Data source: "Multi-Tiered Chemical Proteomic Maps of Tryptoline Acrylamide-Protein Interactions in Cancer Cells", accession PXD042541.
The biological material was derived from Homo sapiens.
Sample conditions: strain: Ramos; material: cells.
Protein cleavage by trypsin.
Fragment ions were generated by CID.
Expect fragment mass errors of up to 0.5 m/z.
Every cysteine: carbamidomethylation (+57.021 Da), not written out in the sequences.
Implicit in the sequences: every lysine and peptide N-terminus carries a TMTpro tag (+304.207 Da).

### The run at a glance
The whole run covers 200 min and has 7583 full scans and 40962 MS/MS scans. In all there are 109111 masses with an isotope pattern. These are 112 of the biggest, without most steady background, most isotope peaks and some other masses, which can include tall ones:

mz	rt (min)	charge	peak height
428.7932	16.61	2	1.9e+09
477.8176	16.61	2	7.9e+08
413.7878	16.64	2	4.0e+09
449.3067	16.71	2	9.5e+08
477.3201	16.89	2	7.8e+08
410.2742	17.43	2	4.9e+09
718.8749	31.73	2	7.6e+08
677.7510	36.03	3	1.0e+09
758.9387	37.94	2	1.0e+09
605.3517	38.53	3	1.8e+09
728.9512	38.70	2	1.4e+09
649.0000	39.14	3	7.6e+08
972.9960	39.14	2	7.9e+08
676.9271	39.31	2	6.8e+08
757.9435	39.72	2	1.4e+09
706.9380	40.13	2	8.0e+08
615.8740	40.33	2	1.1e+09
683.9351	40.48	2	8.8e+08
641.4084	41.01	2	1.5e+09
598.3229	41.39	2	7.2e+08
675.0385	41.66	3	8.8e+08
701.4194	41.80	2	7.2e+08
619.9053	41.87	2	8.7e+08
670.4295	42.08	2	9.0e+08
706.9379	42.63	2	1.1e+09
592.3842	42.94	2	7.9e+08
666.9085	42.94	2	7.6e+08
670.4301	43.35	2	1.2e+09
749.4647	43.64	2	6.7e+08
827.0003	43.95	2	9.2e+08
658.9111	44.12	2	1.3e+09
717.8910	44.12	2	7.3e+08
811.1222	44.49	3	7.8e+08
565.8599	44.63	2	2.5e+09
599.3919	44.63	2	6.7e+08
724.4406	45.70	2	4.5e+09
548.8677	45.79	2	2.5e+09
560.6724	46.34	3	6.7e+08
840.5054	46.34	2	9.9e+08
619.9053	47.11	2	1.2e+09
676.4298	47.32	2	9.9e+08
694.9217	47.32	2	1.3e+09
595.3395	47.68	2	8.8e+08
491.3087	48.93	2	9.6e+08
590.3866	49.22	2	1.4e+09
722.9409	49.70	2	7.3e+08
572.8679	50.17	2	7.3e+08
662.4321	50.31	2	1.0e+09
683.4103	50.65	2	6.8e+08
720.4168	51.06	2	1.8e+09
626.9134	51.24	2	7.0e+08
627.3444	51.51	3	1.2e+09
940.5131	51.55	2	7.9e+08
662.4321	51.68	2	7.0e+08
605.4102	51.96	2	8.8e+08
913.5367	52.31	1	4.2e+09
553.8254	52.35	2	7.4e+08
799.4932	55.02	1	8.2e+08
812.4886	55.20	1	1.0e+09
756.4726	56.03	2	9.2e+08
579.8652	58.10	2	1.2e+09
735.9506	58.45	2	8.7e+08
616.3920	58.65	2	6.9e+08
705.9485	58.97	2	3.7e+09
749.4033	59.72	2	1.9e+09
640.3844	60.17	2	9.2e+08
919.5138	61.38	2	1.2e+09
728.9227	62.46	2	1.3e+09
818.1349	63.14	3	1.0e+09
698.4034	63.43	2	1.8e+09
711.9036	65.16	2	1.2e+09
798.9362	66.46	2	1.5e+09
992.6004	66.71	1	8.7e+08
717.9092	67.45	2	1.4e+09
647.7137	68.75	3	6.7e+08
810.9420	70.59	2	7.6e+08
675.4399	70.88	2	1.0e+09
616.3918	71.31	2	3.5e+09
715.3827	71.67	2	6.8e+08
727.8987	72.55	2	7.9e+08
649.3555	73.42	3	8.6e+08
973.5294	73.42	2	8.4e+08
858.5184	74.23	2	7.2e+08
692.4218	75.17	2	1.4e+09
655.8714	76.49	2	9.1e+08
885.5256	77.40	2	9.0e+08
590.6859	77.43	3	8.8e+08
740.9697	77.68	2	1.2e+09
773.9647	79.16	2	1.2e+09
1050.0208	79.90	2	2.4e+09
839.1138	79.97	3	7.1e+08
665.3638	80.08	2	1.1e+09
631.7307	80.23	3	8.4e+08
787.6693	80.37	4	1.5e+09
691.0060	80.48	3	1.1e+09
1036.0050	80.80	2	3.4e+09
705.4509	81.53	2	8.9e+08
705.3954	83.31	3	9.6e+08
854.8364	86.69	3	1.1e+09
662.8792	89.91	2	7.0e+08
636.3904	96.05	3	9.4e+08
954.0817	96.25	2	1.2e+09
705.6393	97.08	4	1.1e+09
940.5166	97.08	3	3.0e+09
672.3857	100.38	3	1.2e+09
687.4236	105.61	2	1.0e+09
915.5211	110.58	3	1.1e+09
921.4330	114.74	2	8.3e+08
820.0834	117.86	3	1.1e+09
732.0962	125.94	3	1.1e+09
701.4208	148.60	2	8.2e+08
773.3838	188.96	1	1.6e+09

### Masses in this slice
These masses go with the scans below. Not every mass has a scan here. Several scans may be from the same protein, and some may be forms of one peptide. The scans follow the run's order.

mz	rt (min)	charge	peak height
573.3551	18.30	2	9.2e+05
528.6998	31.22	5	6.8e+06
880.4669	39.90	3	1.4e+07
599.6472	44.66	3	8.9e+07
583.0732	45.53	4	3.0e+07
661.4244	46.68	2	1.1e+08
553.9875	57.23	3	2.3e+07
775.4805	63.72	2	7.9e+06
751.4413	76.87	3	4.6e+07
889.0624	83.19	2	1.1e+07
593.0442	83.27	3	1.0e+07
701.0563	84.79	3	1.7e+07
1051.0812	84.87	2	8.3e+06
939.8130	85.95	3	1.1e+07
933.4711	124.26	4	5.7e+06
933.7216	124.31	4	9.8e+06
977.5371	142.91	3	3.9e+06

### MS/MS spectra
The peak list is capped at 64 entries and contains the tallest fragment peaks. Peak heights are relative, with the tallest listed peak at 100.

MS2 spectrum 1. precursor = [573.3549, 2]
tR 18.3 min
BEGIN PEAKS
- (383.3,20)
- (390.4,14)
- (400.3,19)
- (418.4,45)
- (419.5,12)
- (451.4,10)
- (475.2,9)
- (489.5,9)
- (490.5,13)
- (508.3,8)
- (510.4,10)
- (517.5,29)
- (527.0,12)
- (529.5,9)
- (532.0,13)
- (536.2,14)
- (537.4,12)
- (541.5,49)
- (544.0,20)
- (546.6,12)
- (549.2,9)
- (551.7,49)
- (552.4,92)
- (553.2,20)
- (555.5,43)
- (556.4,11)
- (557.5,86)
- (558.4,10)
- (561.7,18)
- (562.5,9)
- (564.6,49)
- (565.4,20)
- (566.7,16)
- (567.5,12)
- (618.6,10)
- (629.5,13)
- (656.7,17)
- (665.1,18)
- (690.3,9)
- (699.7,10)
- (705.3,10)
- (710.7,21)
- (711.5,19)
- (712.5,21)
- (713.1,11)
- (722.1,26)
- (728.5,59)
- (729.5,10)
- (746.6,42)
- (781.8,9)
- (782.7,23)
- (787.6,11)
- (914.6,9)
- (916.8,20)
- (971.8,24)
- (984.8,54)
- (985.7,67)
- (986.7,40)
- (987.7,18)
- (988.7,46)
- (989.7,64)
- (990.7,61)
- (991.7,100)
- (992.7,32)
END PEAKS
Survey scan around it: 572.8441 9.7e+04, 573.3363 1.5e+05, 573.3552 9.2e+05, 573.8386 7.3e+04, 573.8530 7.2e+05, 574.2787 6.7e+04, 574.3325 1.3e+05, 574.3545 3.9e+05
Potential peptides:
  IVTQPQR: 0.90
Marked peaks: y_3-NH3 = 383.3; a_1 = 390.4; y_3 = 400.3; b_1 = 418.4; b_1 isotope = 419.5; a_2 = 489.5; b_2 = 517.5; precursor-H2O++ = 564.6; b_3 = 618.6; y_5 = 629.5; y_6 = 728.5; y_6 isotope = 729.5; b_4 = 746.6

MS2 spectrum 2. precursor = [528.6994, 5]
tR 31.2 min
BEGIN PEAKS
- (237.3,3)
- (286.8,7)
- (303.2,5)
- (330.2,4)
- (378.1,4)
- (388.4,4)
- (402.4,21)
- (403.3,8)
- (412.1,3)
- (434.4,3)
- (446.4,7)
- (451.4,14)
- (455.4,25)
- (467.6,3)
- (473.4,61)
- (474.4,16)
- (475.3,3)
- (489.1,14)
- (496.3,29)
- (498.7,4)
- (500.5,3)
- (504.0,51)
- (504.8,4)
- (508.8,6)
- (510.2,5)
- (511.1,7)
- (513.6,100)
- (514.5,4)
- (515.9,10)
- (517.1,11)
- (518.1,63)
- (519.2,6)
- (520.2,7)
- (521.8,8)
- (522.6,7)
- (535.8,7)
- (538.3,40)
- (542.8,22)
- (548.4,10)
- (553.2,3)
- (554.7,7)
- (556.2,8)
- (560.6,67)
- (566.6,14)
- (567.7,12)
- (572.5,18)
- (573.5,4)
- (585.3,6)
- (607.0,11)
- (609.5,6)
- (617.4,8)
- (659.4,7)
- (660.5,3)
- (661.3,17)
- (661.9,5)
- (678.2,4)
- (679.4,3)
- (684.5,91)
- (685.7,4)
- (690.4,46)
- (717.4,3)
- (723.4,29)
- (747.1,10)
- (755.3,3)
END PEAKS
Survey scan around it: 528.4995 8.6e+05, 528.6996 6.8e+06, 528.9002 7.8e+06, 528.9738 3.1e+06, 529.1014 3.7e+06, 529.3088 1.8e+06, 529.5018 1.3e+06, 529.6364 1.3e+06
Potential peptides:
  EGPHTHLKPPDYSVAVQR: 0.95
Marked peaks: y_2 = 303.2; y_3 = 402.4; y_3 isotope = 403.3; b_1 = 434.4; y_4-H2O = 455.4; y_4 = 473.4; y_4 isotope = 474.4; y_9++ = 518.1; a_3 = 560.6; y_10++ = 566.6; y_5 = 572.5; y_5 isotope = 573.5; b_11+++ = 607.0; y_6 = 659.4; y_6 isotope = 660.5; b_12+++ = 661.3; b_13+++ = 690.4; b_14+++ = 723.4; b_15+++ = 747.1

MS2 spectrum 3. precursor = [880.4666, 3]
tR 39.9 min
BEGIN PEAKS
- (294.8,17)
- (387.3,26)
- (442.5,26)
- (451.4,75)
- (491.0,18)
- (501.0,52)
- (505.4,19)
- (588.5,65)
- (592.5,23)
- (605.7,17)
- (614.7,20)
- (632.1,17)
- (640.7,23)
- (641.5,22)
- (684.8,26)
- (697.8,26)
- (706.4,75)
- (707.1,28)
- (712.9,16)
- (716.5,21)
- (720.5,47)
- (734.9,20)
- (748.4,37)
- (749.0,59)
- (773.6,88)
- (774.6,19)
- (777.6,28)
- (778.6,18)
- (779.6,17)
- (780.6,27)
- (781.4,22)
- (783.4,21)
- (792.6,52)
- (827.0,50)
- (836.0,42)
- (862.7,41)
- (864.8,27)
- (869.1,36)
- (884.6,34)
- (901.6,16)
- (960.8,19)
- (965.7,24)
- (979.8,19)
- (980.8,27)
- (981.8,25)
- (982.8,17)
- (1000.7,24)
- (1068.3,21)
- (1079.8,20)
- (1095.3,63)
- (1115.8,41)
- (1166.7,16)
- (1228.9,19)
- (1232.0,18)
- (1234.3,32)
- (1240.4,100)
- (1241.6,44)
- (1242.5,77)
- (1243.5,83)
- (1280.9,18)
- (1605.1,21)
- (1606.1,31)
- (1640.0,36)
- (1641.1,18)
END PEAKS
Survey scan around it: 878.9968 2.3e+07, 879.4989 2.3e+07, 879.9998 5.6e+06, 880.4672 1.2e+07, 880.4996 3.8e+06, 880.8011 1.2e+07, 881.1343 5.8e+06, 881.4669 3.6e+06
Potential peptides:
  SLSQGSTNSNMLDVQGGAHK: 0.99
Marked peaks: y_2++ = 294.8; y_5++ = 387.3; y_1 = 451.4; y_7++ = 501.0; b_2 = 505.4; y_2 = 588.5; b_3 = 592.5; b_10-H2O++ = 632.1; y_16+++ or b_10++ = 640.7; b_11++ = 706.4; y_4 = 716.5; b_4 = 720.5; y_5 = 773.6; y_5 isotope = 774.6; b_5 = 777.6; b_5 isotope = 778.6; y_6-NH3 = 884.6; y_6 = 901.6; y_16++ = 960.8; b_7 = 965.7; y_7 = 1000.7; y_18++ = 1068.3; b_8 = 1079.8; b_19++ = 1095.3; y_8 = 1115.8; b_9 = 1166.7; y_9 = 1228.9; b_10 = 1280.9; b_13 = 1640.0; b_13 isotope = 1641.1

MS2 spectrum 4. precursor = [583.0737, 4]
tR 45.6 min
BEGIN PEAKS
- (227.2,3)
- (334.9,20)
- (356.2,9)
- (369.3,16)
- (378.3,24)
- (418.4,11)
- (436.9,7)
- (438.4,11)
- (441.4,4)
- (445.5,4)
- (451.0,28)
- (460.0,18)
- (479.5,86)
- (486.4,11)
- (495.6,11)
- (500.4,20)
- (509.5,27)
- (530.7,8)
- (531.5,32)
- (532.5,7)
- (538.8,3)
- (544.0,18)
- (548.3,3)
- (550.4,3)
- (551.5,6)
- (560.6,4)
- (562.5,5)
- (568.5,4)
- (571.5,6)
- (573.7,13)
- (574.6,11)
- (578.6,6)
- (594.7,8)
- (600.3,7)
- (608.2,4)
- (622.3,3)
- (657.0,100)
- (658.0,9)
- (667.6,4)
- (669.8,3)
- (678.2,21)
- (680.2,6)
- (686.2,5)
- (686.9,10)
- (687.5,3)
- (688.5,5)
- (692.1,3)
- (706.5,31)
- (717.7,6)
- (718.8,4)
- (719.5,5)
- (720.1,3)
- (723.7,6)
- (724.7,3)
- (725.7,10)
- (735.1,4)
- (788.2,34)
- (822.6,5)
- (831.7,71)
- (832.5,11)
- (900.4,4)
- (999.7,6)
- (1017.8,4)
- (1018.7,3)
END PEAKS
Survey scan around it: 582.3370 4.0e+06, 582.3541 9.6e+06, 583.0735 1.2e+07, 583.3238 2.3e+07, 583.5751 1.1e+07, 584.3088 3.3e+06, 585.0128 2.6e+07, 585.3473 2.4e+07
Potential peptides:
  ILHSYVPEEIRDGNQVR: 0.99
Marked peaks: b_3++ = 334.9; b_4++ = 378.3; b_1 = 418.4; y_11+++ = 438.4; b_5++ = 460.0; y_8++ = 479.5; b_6++ = 509.5; b_2 = 531.5; b_2 isotope = 532.5; y_9++ = 544.0; y_11++ = 657.0; b_9-H2O++ = 678.2; b_9++ = 686.9; y_6 = 688.5; y_12++ = 706.5; y_13++ = 788.2; y_14++ = 831.7; b_6-H2O = 999.7; b_6 = 1017.8; b_6 isotope = 1018.7

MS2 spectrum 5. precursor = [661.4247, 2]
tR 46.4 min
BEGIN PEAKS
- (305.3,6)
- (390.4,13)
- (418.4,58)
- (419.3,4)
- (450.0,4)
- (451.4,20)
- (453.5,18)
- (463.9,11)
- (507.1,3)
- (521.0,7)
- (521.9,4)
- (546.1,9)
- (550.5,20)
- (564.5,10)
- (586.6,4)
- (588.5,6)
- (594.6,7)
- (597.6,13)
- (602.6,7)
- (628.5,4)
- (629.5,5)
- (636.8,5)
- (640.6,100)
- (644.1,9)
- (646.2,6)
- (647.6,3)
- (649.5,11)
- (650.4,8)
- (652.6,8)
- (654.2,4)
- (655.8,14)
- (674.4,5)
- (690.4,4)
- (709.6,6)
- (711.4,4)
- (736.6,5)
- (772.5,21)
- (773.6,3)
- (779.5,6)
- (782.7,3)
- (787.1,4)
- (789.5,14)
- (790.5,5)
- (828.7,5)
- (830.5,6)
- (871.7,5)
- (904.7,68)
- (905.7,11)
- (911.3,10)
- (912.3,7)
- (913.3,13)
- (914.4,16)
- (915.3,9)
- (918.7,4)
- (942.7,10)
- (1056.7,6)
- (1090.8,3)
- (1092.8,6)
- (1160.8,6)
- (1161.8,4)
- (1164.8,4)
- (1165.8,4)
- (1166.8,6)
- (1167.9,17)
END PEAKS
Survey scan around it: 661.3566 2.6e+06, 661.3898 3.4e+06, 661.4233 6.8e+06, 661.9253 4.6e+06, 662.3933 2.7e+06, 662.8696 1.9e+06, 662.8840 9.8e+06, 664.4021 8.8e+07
Potential peptides: unassigned

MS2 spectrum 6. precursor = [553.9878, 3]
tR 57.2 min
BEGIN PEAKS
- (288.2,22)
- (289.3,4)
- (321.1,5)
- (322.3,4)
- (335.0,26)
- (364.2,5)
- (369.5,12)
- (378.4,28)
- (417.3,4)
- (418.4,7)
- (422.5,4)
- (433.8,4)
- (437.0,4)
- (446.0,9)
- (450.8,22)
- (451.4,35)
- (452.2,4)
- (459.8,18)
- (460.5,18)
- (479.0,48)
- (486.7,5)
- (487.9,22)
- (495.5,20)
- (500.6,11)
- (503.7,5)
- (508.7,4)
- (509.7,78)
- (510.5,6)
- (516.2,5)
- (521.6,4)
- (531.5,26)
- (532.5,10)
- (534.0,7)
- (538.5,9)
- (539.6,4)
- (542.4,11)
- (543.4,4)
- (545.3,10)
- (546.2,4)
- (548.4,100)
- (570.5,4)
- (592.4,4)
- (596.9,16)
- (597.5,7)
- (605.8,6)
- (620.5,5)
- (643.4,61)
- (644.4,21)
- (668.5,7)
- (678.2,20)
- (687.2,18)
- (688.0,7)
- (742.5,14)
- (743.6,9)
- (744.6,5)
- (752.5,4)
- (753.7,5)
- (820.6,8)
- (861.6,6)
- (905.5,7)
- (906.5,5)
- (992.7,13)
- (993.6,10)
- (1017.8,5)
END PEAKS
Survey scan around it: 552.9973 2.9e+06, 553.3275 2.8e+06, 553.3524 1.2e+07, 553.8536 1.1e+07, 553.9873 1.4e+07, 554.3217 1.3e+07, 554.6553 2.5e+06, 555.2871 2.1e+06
Against scan 4, the neutral mass is about 669.32 Da lighter. Recurring here: scan 4's b_1, b_2, b_3++, b_4++, b_5++, b_6, b_6++ and b_9++.
Potential peptides:
  ILHSYVPEEIR: 0.99
Marked peaks: y_2 = 288.2; b_3++ = 335.0; b_4++ = 378.4; y_3 = 417.3; b_1 = 418.4; b_5++ = 459.8; y_8-H2O++ = 487.9; b_6-H2O++ = 500.6; b_6++ = 509.7; b_2 = 531.5; b_2 isotope = 532.5; precursor-H2O+++ = 548.4; y_5 = 643.4; y_5 isotope = 644.4; b_3 = 668.5; b_9++ = 687.2; y_6 = 742.5; y_7 = 905.5; y_8 = 992.7; y_8 isotope = 993.6; b_6 = 1017.8

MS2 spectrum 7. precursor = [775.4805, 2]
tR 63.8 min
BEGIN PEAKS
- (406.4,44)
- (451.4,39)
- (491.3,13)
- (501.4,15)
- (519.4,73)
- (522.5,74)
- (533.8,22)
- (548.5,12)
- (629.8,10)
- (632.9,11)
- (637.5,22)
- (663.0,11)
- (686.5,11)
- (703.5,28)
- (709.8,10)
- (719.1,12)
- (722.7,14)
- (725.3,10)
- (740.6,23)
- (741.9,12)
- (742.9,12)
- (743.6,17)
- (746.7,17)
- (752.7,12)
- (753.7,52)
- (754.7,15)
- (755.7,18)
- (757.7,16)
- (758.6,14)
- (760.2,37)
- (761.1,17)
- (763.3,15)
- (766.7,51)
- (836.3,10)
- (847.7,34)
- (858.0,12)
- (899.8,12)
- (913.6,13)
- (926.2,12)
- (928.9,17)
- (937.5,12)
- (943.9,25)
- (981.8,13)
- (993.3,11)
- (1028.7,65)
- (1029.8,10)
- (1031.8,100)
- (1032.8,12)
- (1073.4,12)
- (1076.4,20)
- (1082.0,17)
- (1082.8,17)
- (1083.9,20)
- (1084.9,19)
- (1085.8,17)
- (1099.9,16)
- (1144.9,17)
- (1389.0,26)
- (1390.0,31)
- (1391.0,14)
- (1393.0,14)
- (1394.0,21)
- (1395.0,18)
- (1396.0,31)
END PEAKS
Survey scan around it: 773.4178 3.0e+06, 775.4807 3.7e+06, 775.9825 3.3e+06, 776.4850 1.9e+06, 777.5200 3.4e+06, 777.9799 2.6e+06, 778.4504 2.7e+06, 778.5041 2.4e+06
Potential peptides:
  TLPSPIDAK: 0.99
Marked peaks: b_1 = 406.4; y_1 = 451.4; b_2-H2O = 501.4; b_2 = 519.4; y_2 = 522.5; y_3 = 637.5; b_4 = 703.5; precursor-H2O++ = 766.7; y_5 = 847.7; b_6 = 913.6; b_7 = 1028.7; b_7 isotope = 1029.8; y_7 = 1031.8; y_7 isotope = 1032.8; y_8 = 1144.9

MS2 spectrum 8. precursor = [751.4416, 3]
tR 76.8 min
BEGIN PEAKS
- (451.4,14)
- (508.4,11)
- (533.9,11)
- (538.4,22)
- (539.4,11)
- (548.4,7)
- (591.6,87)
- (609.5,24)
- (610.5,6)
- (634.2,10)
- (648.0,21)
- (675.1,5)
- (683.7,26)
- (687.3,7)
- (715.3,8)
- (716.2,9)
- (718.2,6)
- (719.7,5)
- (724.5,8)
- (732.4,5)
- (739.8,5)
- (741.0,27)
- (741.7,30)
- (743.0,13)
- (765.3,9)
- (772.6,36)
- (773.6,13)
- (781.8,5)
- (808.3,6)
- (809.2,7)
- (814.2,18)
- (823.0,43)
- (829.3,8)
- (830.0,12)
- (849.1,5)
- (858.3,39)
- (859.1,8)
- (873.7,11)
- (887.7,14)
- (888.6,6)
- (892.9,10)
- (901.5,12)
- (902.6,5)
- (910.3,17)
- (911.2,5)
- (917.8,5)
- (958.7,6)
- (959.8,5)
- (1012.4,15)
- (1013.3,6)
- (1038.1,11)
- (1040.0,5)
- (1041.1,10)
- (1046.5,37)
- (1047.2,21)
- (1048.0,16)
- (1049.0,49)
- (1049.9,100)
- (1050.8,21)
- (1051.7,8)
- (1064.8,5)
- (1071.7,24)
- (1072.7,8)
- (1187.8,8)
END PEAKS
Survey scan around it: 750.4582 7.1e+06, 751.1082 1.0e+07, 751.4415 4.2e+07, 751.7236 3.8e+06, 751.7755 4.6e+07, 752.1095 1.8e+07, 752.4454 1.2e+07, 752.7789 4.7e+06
Potential peptides:
  ESIKDLADYASK: 0.99
Marked peaks: y_1 = 451.4; b_4++ = 533.9; y_2 = 538.4; b_5++ = 591.6; y_3 = 609.5; y_3 isotope = 610.5; b_6++ = 648.0; b_7++ = 683.7; b_8++ = 741.0; y_4 = 772.6; y_4 isotope = 773.6; b_10-H2O++ = 849.1; b_10++ = 858.3; y_5 = 887.7; y_5 isotope = 888.6; y_11++ = 910.3; y_6 = 958.7; y_6 isotope = 959.8; y_7 = 1071.7; y_7 isotope = 1072.7

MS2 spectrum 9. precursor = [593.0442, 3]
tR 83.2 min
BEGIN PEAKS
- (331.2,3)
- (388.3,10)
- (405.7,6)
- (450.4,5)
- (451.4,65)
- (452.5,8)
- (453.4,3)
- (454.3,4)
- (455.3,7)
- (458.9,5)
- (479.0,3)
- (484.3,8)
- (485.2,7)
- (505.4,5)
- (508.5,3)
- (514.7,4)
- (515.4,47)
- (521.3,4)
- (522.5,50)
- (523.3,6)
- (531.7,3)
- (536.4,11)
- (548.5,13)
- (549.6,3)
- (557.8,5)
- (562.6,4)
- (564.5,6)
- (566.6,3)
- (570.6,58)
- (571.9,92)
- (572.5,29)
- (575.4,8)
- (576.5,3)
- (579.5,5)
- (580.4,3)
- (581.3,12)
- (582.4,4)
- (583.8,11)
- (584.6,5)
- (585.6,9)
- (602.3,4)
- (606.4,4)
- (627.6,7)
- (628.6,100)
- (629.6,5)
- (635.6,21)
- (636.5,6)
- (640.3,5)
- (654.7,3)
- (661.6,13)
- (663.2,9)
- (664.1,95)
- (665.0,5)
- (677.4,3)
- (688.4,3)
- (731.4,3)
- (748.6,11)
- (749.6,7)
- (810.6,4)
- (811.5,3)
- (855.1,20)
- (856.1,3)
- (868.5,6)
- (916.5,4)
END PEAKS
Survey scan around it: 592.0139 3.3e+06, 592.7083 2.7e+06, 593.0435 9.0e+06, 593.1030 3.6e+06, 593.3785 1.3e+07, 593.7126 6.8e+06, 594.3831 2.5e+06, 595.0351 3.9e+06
Potential peptides:
  TVPEGQIILAK: 0.99
Marked peaks: y_1 = 451.4; y_1 isotope = 452.5; b_7++ = 515.4; y_2 = 522.5; y_2 isotope = 523.3; b_8++ = 571.9; b_9++ = 628.6; y_3 = 635.6; y_3 isotope = 636.5; b_10++ = 664.1; b_4 = 731.4; y_4 = 748.6; y_4 isotope = 749.6; b_6 = 916.5

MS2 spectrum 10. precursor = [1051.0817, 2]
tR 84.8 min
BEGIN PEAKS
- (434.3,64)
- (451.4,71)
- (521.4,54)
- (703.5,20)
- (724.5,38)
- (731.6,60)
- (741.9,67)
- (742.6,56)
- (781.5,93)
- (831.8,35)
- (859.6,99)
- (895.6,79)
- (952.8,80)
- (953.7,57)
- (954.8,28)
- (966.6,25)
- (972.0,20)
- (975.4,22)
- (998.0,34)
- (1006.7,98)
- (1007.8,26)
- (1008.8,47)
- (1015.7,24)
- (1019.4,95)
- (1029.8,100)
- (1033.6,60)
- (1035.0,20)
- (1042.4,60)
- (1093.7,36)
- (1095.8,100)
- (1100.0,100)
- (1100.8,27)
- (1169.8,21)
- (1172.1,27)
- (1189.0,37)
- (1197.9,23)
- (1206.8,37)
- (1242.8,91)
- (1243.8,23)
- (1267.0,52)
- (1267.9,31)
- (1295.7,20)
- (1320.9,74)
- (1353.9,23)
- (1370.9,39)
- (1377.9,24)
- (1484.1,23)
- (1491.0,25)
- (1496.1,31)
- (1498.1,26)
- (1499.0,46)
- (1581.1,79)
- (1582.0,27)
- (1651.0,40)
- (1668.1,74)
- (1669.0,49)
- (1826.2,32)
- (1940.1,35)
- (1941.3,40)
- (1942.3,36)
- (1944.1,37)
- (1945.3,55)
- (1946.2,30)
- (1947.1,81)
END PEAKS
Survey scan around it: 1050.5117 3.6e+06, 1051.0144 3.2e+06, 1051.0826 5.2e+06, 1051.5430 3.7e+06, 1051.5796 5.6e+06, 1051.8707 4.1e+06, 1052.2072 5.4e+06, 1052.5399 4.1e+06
Potential peptides:
  ESPLQFSLNGGSEK: 0.99
Marked peaks: b_1 = 434.3; y_1 = 451.4; b_2 = 521.4; a_4 = 703.5; y_4 = 724.5; b_4 = 731.6; y_11++ = 742.6; y_5 = 781.5; b_5 = 859.6; y_6 = 895.6; b_6 = 1006.7; b_6 isotope = 1007.8; y_7 = 1008.8; precursor-H2O++ = 1042.4; b_7 = 1093.7; y_8 = 1095.8; b_8 = 1206.8; y_9 = 1242.8; y_9 isotope = 1243.8; b_9 = 1320.9; y_10-NH3 = 1353.9; y_10 = 1370.9; b_10 = 1377.9; y_11 = 1484.1; y_12 = 1581.1; y_12 isotope = 1582.0; b_13 = 1651.0; y_13 = 1668.1; y_13 isotope = 1669.0

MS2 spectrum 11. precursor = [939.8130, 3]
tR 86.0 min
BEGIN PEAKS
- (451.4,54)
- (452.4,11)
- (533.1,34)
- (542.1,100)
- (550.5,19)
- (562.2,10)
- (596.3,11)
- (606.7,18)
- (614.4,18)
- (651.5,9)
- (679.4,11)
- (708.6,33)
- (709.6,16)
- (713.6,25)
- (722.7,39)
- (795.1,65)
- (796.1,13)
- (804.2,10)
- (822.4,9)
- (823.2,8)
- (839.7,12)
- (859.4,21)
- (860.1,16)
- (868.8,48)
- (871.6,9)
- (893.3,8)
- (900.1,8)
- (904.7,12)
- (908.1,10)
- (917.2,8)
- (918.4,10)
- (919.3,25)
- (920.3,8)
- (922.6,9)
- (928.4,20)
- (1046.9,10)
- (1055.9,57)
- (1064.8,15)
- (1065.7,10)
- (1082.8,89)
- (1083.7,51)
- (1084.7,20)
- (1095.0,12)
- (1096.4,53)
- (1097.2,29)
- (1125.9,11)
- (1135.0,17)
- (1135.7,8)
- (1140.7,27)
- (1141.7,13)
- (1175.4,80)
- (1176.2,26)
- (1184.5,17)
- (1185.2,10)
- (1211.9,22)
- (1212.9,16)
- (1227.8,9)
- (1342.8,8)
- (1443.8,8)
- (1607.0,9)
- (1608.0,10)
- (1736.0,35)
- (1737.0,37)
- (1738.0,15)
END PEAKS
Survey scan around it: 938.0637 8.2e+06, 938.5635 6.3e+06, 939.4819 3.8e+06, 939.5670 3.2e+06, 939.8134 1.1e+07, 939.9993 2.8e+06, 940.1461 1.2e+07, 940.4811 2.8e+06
Potential peptides:
  SWTSSSSLSDTYEPNYGTVK: 0.99
Marked peaks: y_1 = 451.4; y_1 isotope = 452.4; y_7++ = 542.1; y_2 = 550.5; y_8++ = 606.7; y_3 or a_3 = 651.5; y_4 = 708.6; y_4 isotope = 709.6; b_11-H2O++ = 713.6; b_11++ = 722.7; b_12-H2O++ = 795.1; b_12++ = 804.2; y_12++ = 839.7; b_13++ = 868.8; y_5 = 871.6; b_14-H2O++ = 908.1; b_14++ = 917.2; b_6-H2O = 922.6; b_16++ = 1055.9; y_7-H2O = 1064.8; y_7 = 1082.8; y_7 isotope = 1083.7; b_18++ = 1135.0; b_8 = 1140.7; b_8 isotope = 1141.7; b_19-H2O++ = 1175.4; b_19++ = 1184.5; y_8 = 1211.9; y_8 isotope = 1212.9; b_9 = 1227.8; b_10 = 1342.8; b_11 = 1443.8; b_12 = 1607.0; b_12 isotope = 1608.0; b_13 = 1736.0; b_13 isotope = 1737.0

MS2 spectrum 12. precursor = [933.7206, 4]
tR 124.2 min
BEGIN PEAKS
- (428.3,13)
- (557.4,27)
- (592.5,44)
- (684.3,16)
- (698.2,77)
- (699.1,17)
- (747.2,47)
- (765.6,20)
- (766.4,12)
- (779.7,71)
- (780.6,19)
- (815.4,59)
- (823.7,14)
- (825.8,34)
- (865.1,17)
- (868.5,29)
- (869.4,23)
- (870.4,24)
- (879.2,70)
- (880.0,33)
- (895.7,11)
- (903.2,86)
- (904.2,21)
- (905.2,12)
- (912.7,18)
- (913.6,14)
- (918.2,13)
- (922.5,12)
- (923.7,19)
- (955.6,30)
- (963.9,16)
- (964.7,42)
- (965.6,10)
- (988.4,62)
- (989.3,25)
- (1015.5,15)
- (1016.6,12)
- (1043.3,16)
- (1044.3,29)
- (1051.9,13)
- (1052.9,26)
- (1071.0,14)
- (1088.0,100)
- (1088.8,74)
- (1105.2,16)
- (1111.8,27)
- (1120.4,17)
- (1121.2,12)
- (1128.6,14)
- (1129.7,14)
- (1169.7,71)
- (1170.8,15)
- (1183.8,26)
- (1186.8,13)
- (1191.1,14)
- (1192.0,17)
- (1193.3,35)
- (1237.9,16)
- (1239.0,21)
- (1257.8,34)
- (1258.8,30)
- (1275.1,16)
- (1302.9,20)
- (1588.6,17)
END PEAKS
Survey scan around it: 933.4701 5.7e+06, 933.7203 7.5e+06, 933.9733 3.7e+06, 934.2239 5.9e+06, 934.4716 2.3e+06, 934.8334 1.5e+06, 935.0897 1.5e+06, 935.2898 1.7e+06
Potential peptides:
  DYLGDFIEHYAQLGPSQ[Deamidated]PPDLAQAQDEPRR: 0.45
  DYLGDFIEHYAQLGPSQPPDLAQAQDEPRR isolated at M+1: 0.15
  DYLGDFIEHYAQ[Deamidated]LGPSQPPDLAQAQDEPRR: 0.10
  DYLGDFIEHYAQLGPSQPPDLAQAQ[Deamidated]DEPRR: 0.10
Marked peaks (top candidate): y_3 = 428.3; y_4 = 557.4; y_10++ = 592.5; b_9++ = 698.2; y_13++ = 747.2; b_10++ = 779.7; b_11++ = 815.4; b_5 = 868.5; b_12++ = 879.2; y_18++ = 988.4; b_6 = 1015.5; b_6 isotope = 1016.6; y_19++ = 1052.9; y_20++ = 1088.0; y_29+++ = 1105.2; b_7 = 1128.6; y_10 = 1183.8; b_29+++ = 1186.8; b_8 = 1257.8; b_8 isotope = 1258.8; b_20++ = 1275.1; y_23++ = 1302.9; b_26++ = 1588.6

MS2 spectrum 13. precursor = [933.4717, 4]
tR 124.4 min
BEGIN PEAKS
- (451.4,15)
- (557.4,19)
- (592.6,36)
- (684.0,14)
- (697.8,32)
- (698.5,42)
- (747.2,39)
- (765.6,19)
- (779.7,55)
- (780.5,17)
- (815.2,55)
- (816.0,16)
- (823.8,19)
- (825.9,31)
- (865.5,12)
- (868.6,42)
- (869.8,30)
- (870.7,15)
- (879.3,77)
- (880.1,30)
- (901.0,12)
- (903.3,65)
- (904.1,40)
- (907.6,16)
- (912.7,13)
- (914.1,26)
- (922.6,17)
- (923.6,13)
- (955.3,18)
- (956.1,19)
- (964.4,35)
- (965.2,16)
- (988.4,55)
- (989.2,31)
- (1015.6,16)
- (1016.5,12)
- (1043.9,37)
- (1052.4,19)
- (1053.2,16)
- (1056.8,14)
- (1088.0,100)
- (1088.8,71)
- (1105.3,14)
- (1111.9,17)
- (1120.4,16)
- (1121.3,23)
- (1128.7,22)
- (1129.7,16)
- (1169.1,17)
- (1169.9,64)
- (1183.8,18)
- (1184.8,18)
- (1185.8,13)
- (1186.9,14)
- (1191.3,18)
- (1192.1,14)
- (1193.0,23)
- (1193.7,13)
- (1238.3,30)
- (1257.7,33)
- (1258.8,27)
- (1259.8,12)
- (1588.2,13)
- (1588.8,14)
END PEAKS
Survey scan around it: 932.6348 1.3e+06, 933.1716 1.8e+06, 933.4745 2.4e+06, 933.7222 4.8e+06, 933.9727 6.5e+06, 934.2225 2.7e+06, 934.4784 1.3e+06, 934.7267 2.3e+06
Potential peptides:
  DYLGDFIEHYAQLGPSQPPDLAQAQDEPRR: 0.90
Marked peaks: y_4 = 557.4; y_10++ = 592.6; b_9++ = 697.8; y_13++ = 747.2; b_10++ or y_21+++ = 779.7; b_11++ = 815.2; b_5 or y_23+++ = 868.6; b_12++ = 879.3; y_16++ = 903.3; y_17-H2O++ = 922.6; b_14++ = 964.4; y_18++ = 988.4; b_6 = 1015.6; b_6 isotope = 1016.5; y_19++ or y_9-H2O = 1052.4; y_20++ = 1088.0; b_17++ = 1120.4; b_7 = 1128.7; b_7 isotope = 1129.7; y_21++ or b_18++ = 1169.1; y_10 = 1183.8; b_8 = 1257.7; b_8 isotope = 1258.8; b_26++ = 1588.2

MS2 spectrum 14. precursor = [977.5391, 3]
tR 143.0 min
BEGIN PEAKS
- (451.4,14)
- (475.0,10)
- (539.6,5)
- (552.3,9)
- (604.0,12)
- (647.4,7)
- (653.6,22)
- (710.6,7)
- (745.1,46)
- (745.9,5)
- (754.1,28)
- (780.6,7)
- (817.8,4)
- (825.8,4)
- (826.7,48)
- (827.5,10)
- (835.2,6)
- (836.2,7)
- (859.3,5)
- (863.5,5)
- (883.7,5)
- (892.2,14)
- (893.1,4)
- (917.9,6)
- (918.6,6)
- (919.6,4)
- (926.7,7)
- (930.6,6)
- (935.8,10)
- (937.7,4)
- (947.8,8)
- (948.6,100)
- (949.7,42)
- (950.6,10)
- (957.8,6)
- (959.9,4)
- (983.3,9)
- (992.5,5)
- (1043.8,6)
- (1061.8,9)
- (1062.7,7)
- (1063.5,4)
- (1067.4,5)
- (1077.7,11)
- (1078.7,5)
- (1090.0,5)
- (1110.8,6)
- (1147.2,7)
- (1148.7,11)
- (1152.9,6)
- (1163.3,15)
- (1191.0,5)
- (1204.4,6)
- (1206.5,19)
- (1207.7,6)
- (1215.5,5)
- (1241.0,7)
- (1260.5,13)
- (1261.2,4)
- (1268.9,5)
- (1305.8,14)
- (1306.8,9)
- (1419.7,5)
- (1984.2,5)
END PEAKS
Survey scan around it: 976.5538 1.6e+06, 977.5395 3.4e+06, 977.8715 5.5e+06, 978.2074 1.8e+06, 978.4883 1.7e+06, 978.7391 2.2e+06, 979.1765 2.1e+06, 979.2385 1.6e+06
Potential peptides:
  QTITDDVEVNSYLSLPADLTK: 0.99
Marked peaks: y_1 = 451.4; y_6++ = 475.0; y_2 = 552.3; b_8++ = 604.0; b_9++ = 653.6; b_10++ = 710.6; b_11-H2O++ = 745.1; b_11++ = 754.1; y_4 = 780.6; b_12-H2O++ = 826.7; b_5 = 863.5; b_13++ = 892.2; y_14-H2O++ = 918.6; b_14-H2O++ = 926.7; y_6-H2O = 930.6; b_14++ = 935.8; y_6 = 948.6; y_6 isotope = 949.7; b_15-H2O++ = 983.3; y_7-H2O = 1043.8; y_7 = 1061.8; y_7 isotope = 1062.7; b_7 = 1077.7; b_7 isotope = 1078.7; y_8 = 1148.7; b_8 = 1206.5; b_8 isotope = 1207.7; b_9 = 1305.8; b_9 isotope = 1306.8; b_10 = 1419.7

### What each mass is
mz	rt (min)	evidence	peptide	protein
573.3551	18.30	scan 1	IVTQPQR	RAPGEF6
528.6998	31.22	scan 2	EGPHTHLKPPDYSVAVQR	RAPGEF6
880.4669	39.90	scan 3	SLSQGSTNSNMLDVQGGAHK	RAPGEF6
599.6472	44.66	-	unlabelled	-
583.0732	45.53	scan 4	ILHSYVPEEIRDGNQVR	NSUN4
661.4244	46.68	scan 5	unlabelled	-
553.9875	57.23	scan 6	ILHSYVPEEIR	NSUN4
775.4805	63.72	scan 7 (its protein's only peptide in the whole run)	TLPSPIDAK	RFX7 (rests on one peptide)
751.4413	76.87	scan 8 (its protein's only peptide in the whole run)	ESIKDLADYASK	UBE4A (rests on one peptide)
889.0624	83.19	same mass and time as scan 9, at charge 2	TVPEGQIILAK	KNTC1
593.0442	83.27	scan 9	TVPEGQIILAK	KNTC1
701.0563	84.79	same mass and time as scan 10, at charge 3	ESPLQFSLNGGSEK	RAPGEF6
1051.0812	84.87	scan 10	ESPLQFSLNGGSEK	RAPGEF6
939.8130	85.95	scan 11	SWTSSSSLSDTYEPNYGTVK	RAPGEF6
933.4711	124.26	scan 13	DYLGDFIEHYAQLGPSQPPDLAQAQDEPRR	PURA
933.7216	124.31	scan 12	DYLGDFIEHYAQLGPSQ[Deamidated]PPDLAQAQDEPRR (only a guess)	PURA, if the peptide is right
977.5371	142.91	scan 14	QTITDDVEVNSYLSLPADLTK	RAPGEF6

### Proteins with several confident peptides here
- Scans 1, 2, 3, 10, 11 and 14: 6 peptides of Rap guanine nucleotide exchange factor 6 (RAPGEF6, Q8TEU7). These scans cover residues 152-172, 539-552, 1068-1087, 1432-1451, 1521-1538 and 1566-1572 of its 1601 residues.
- Scans 4 and 6: 2 peptides of 5-cytosine rRNA methyltransferase NSUN4 (NSUN4, Q96CB9). These scans cover residues 216-232 of its 384 residues.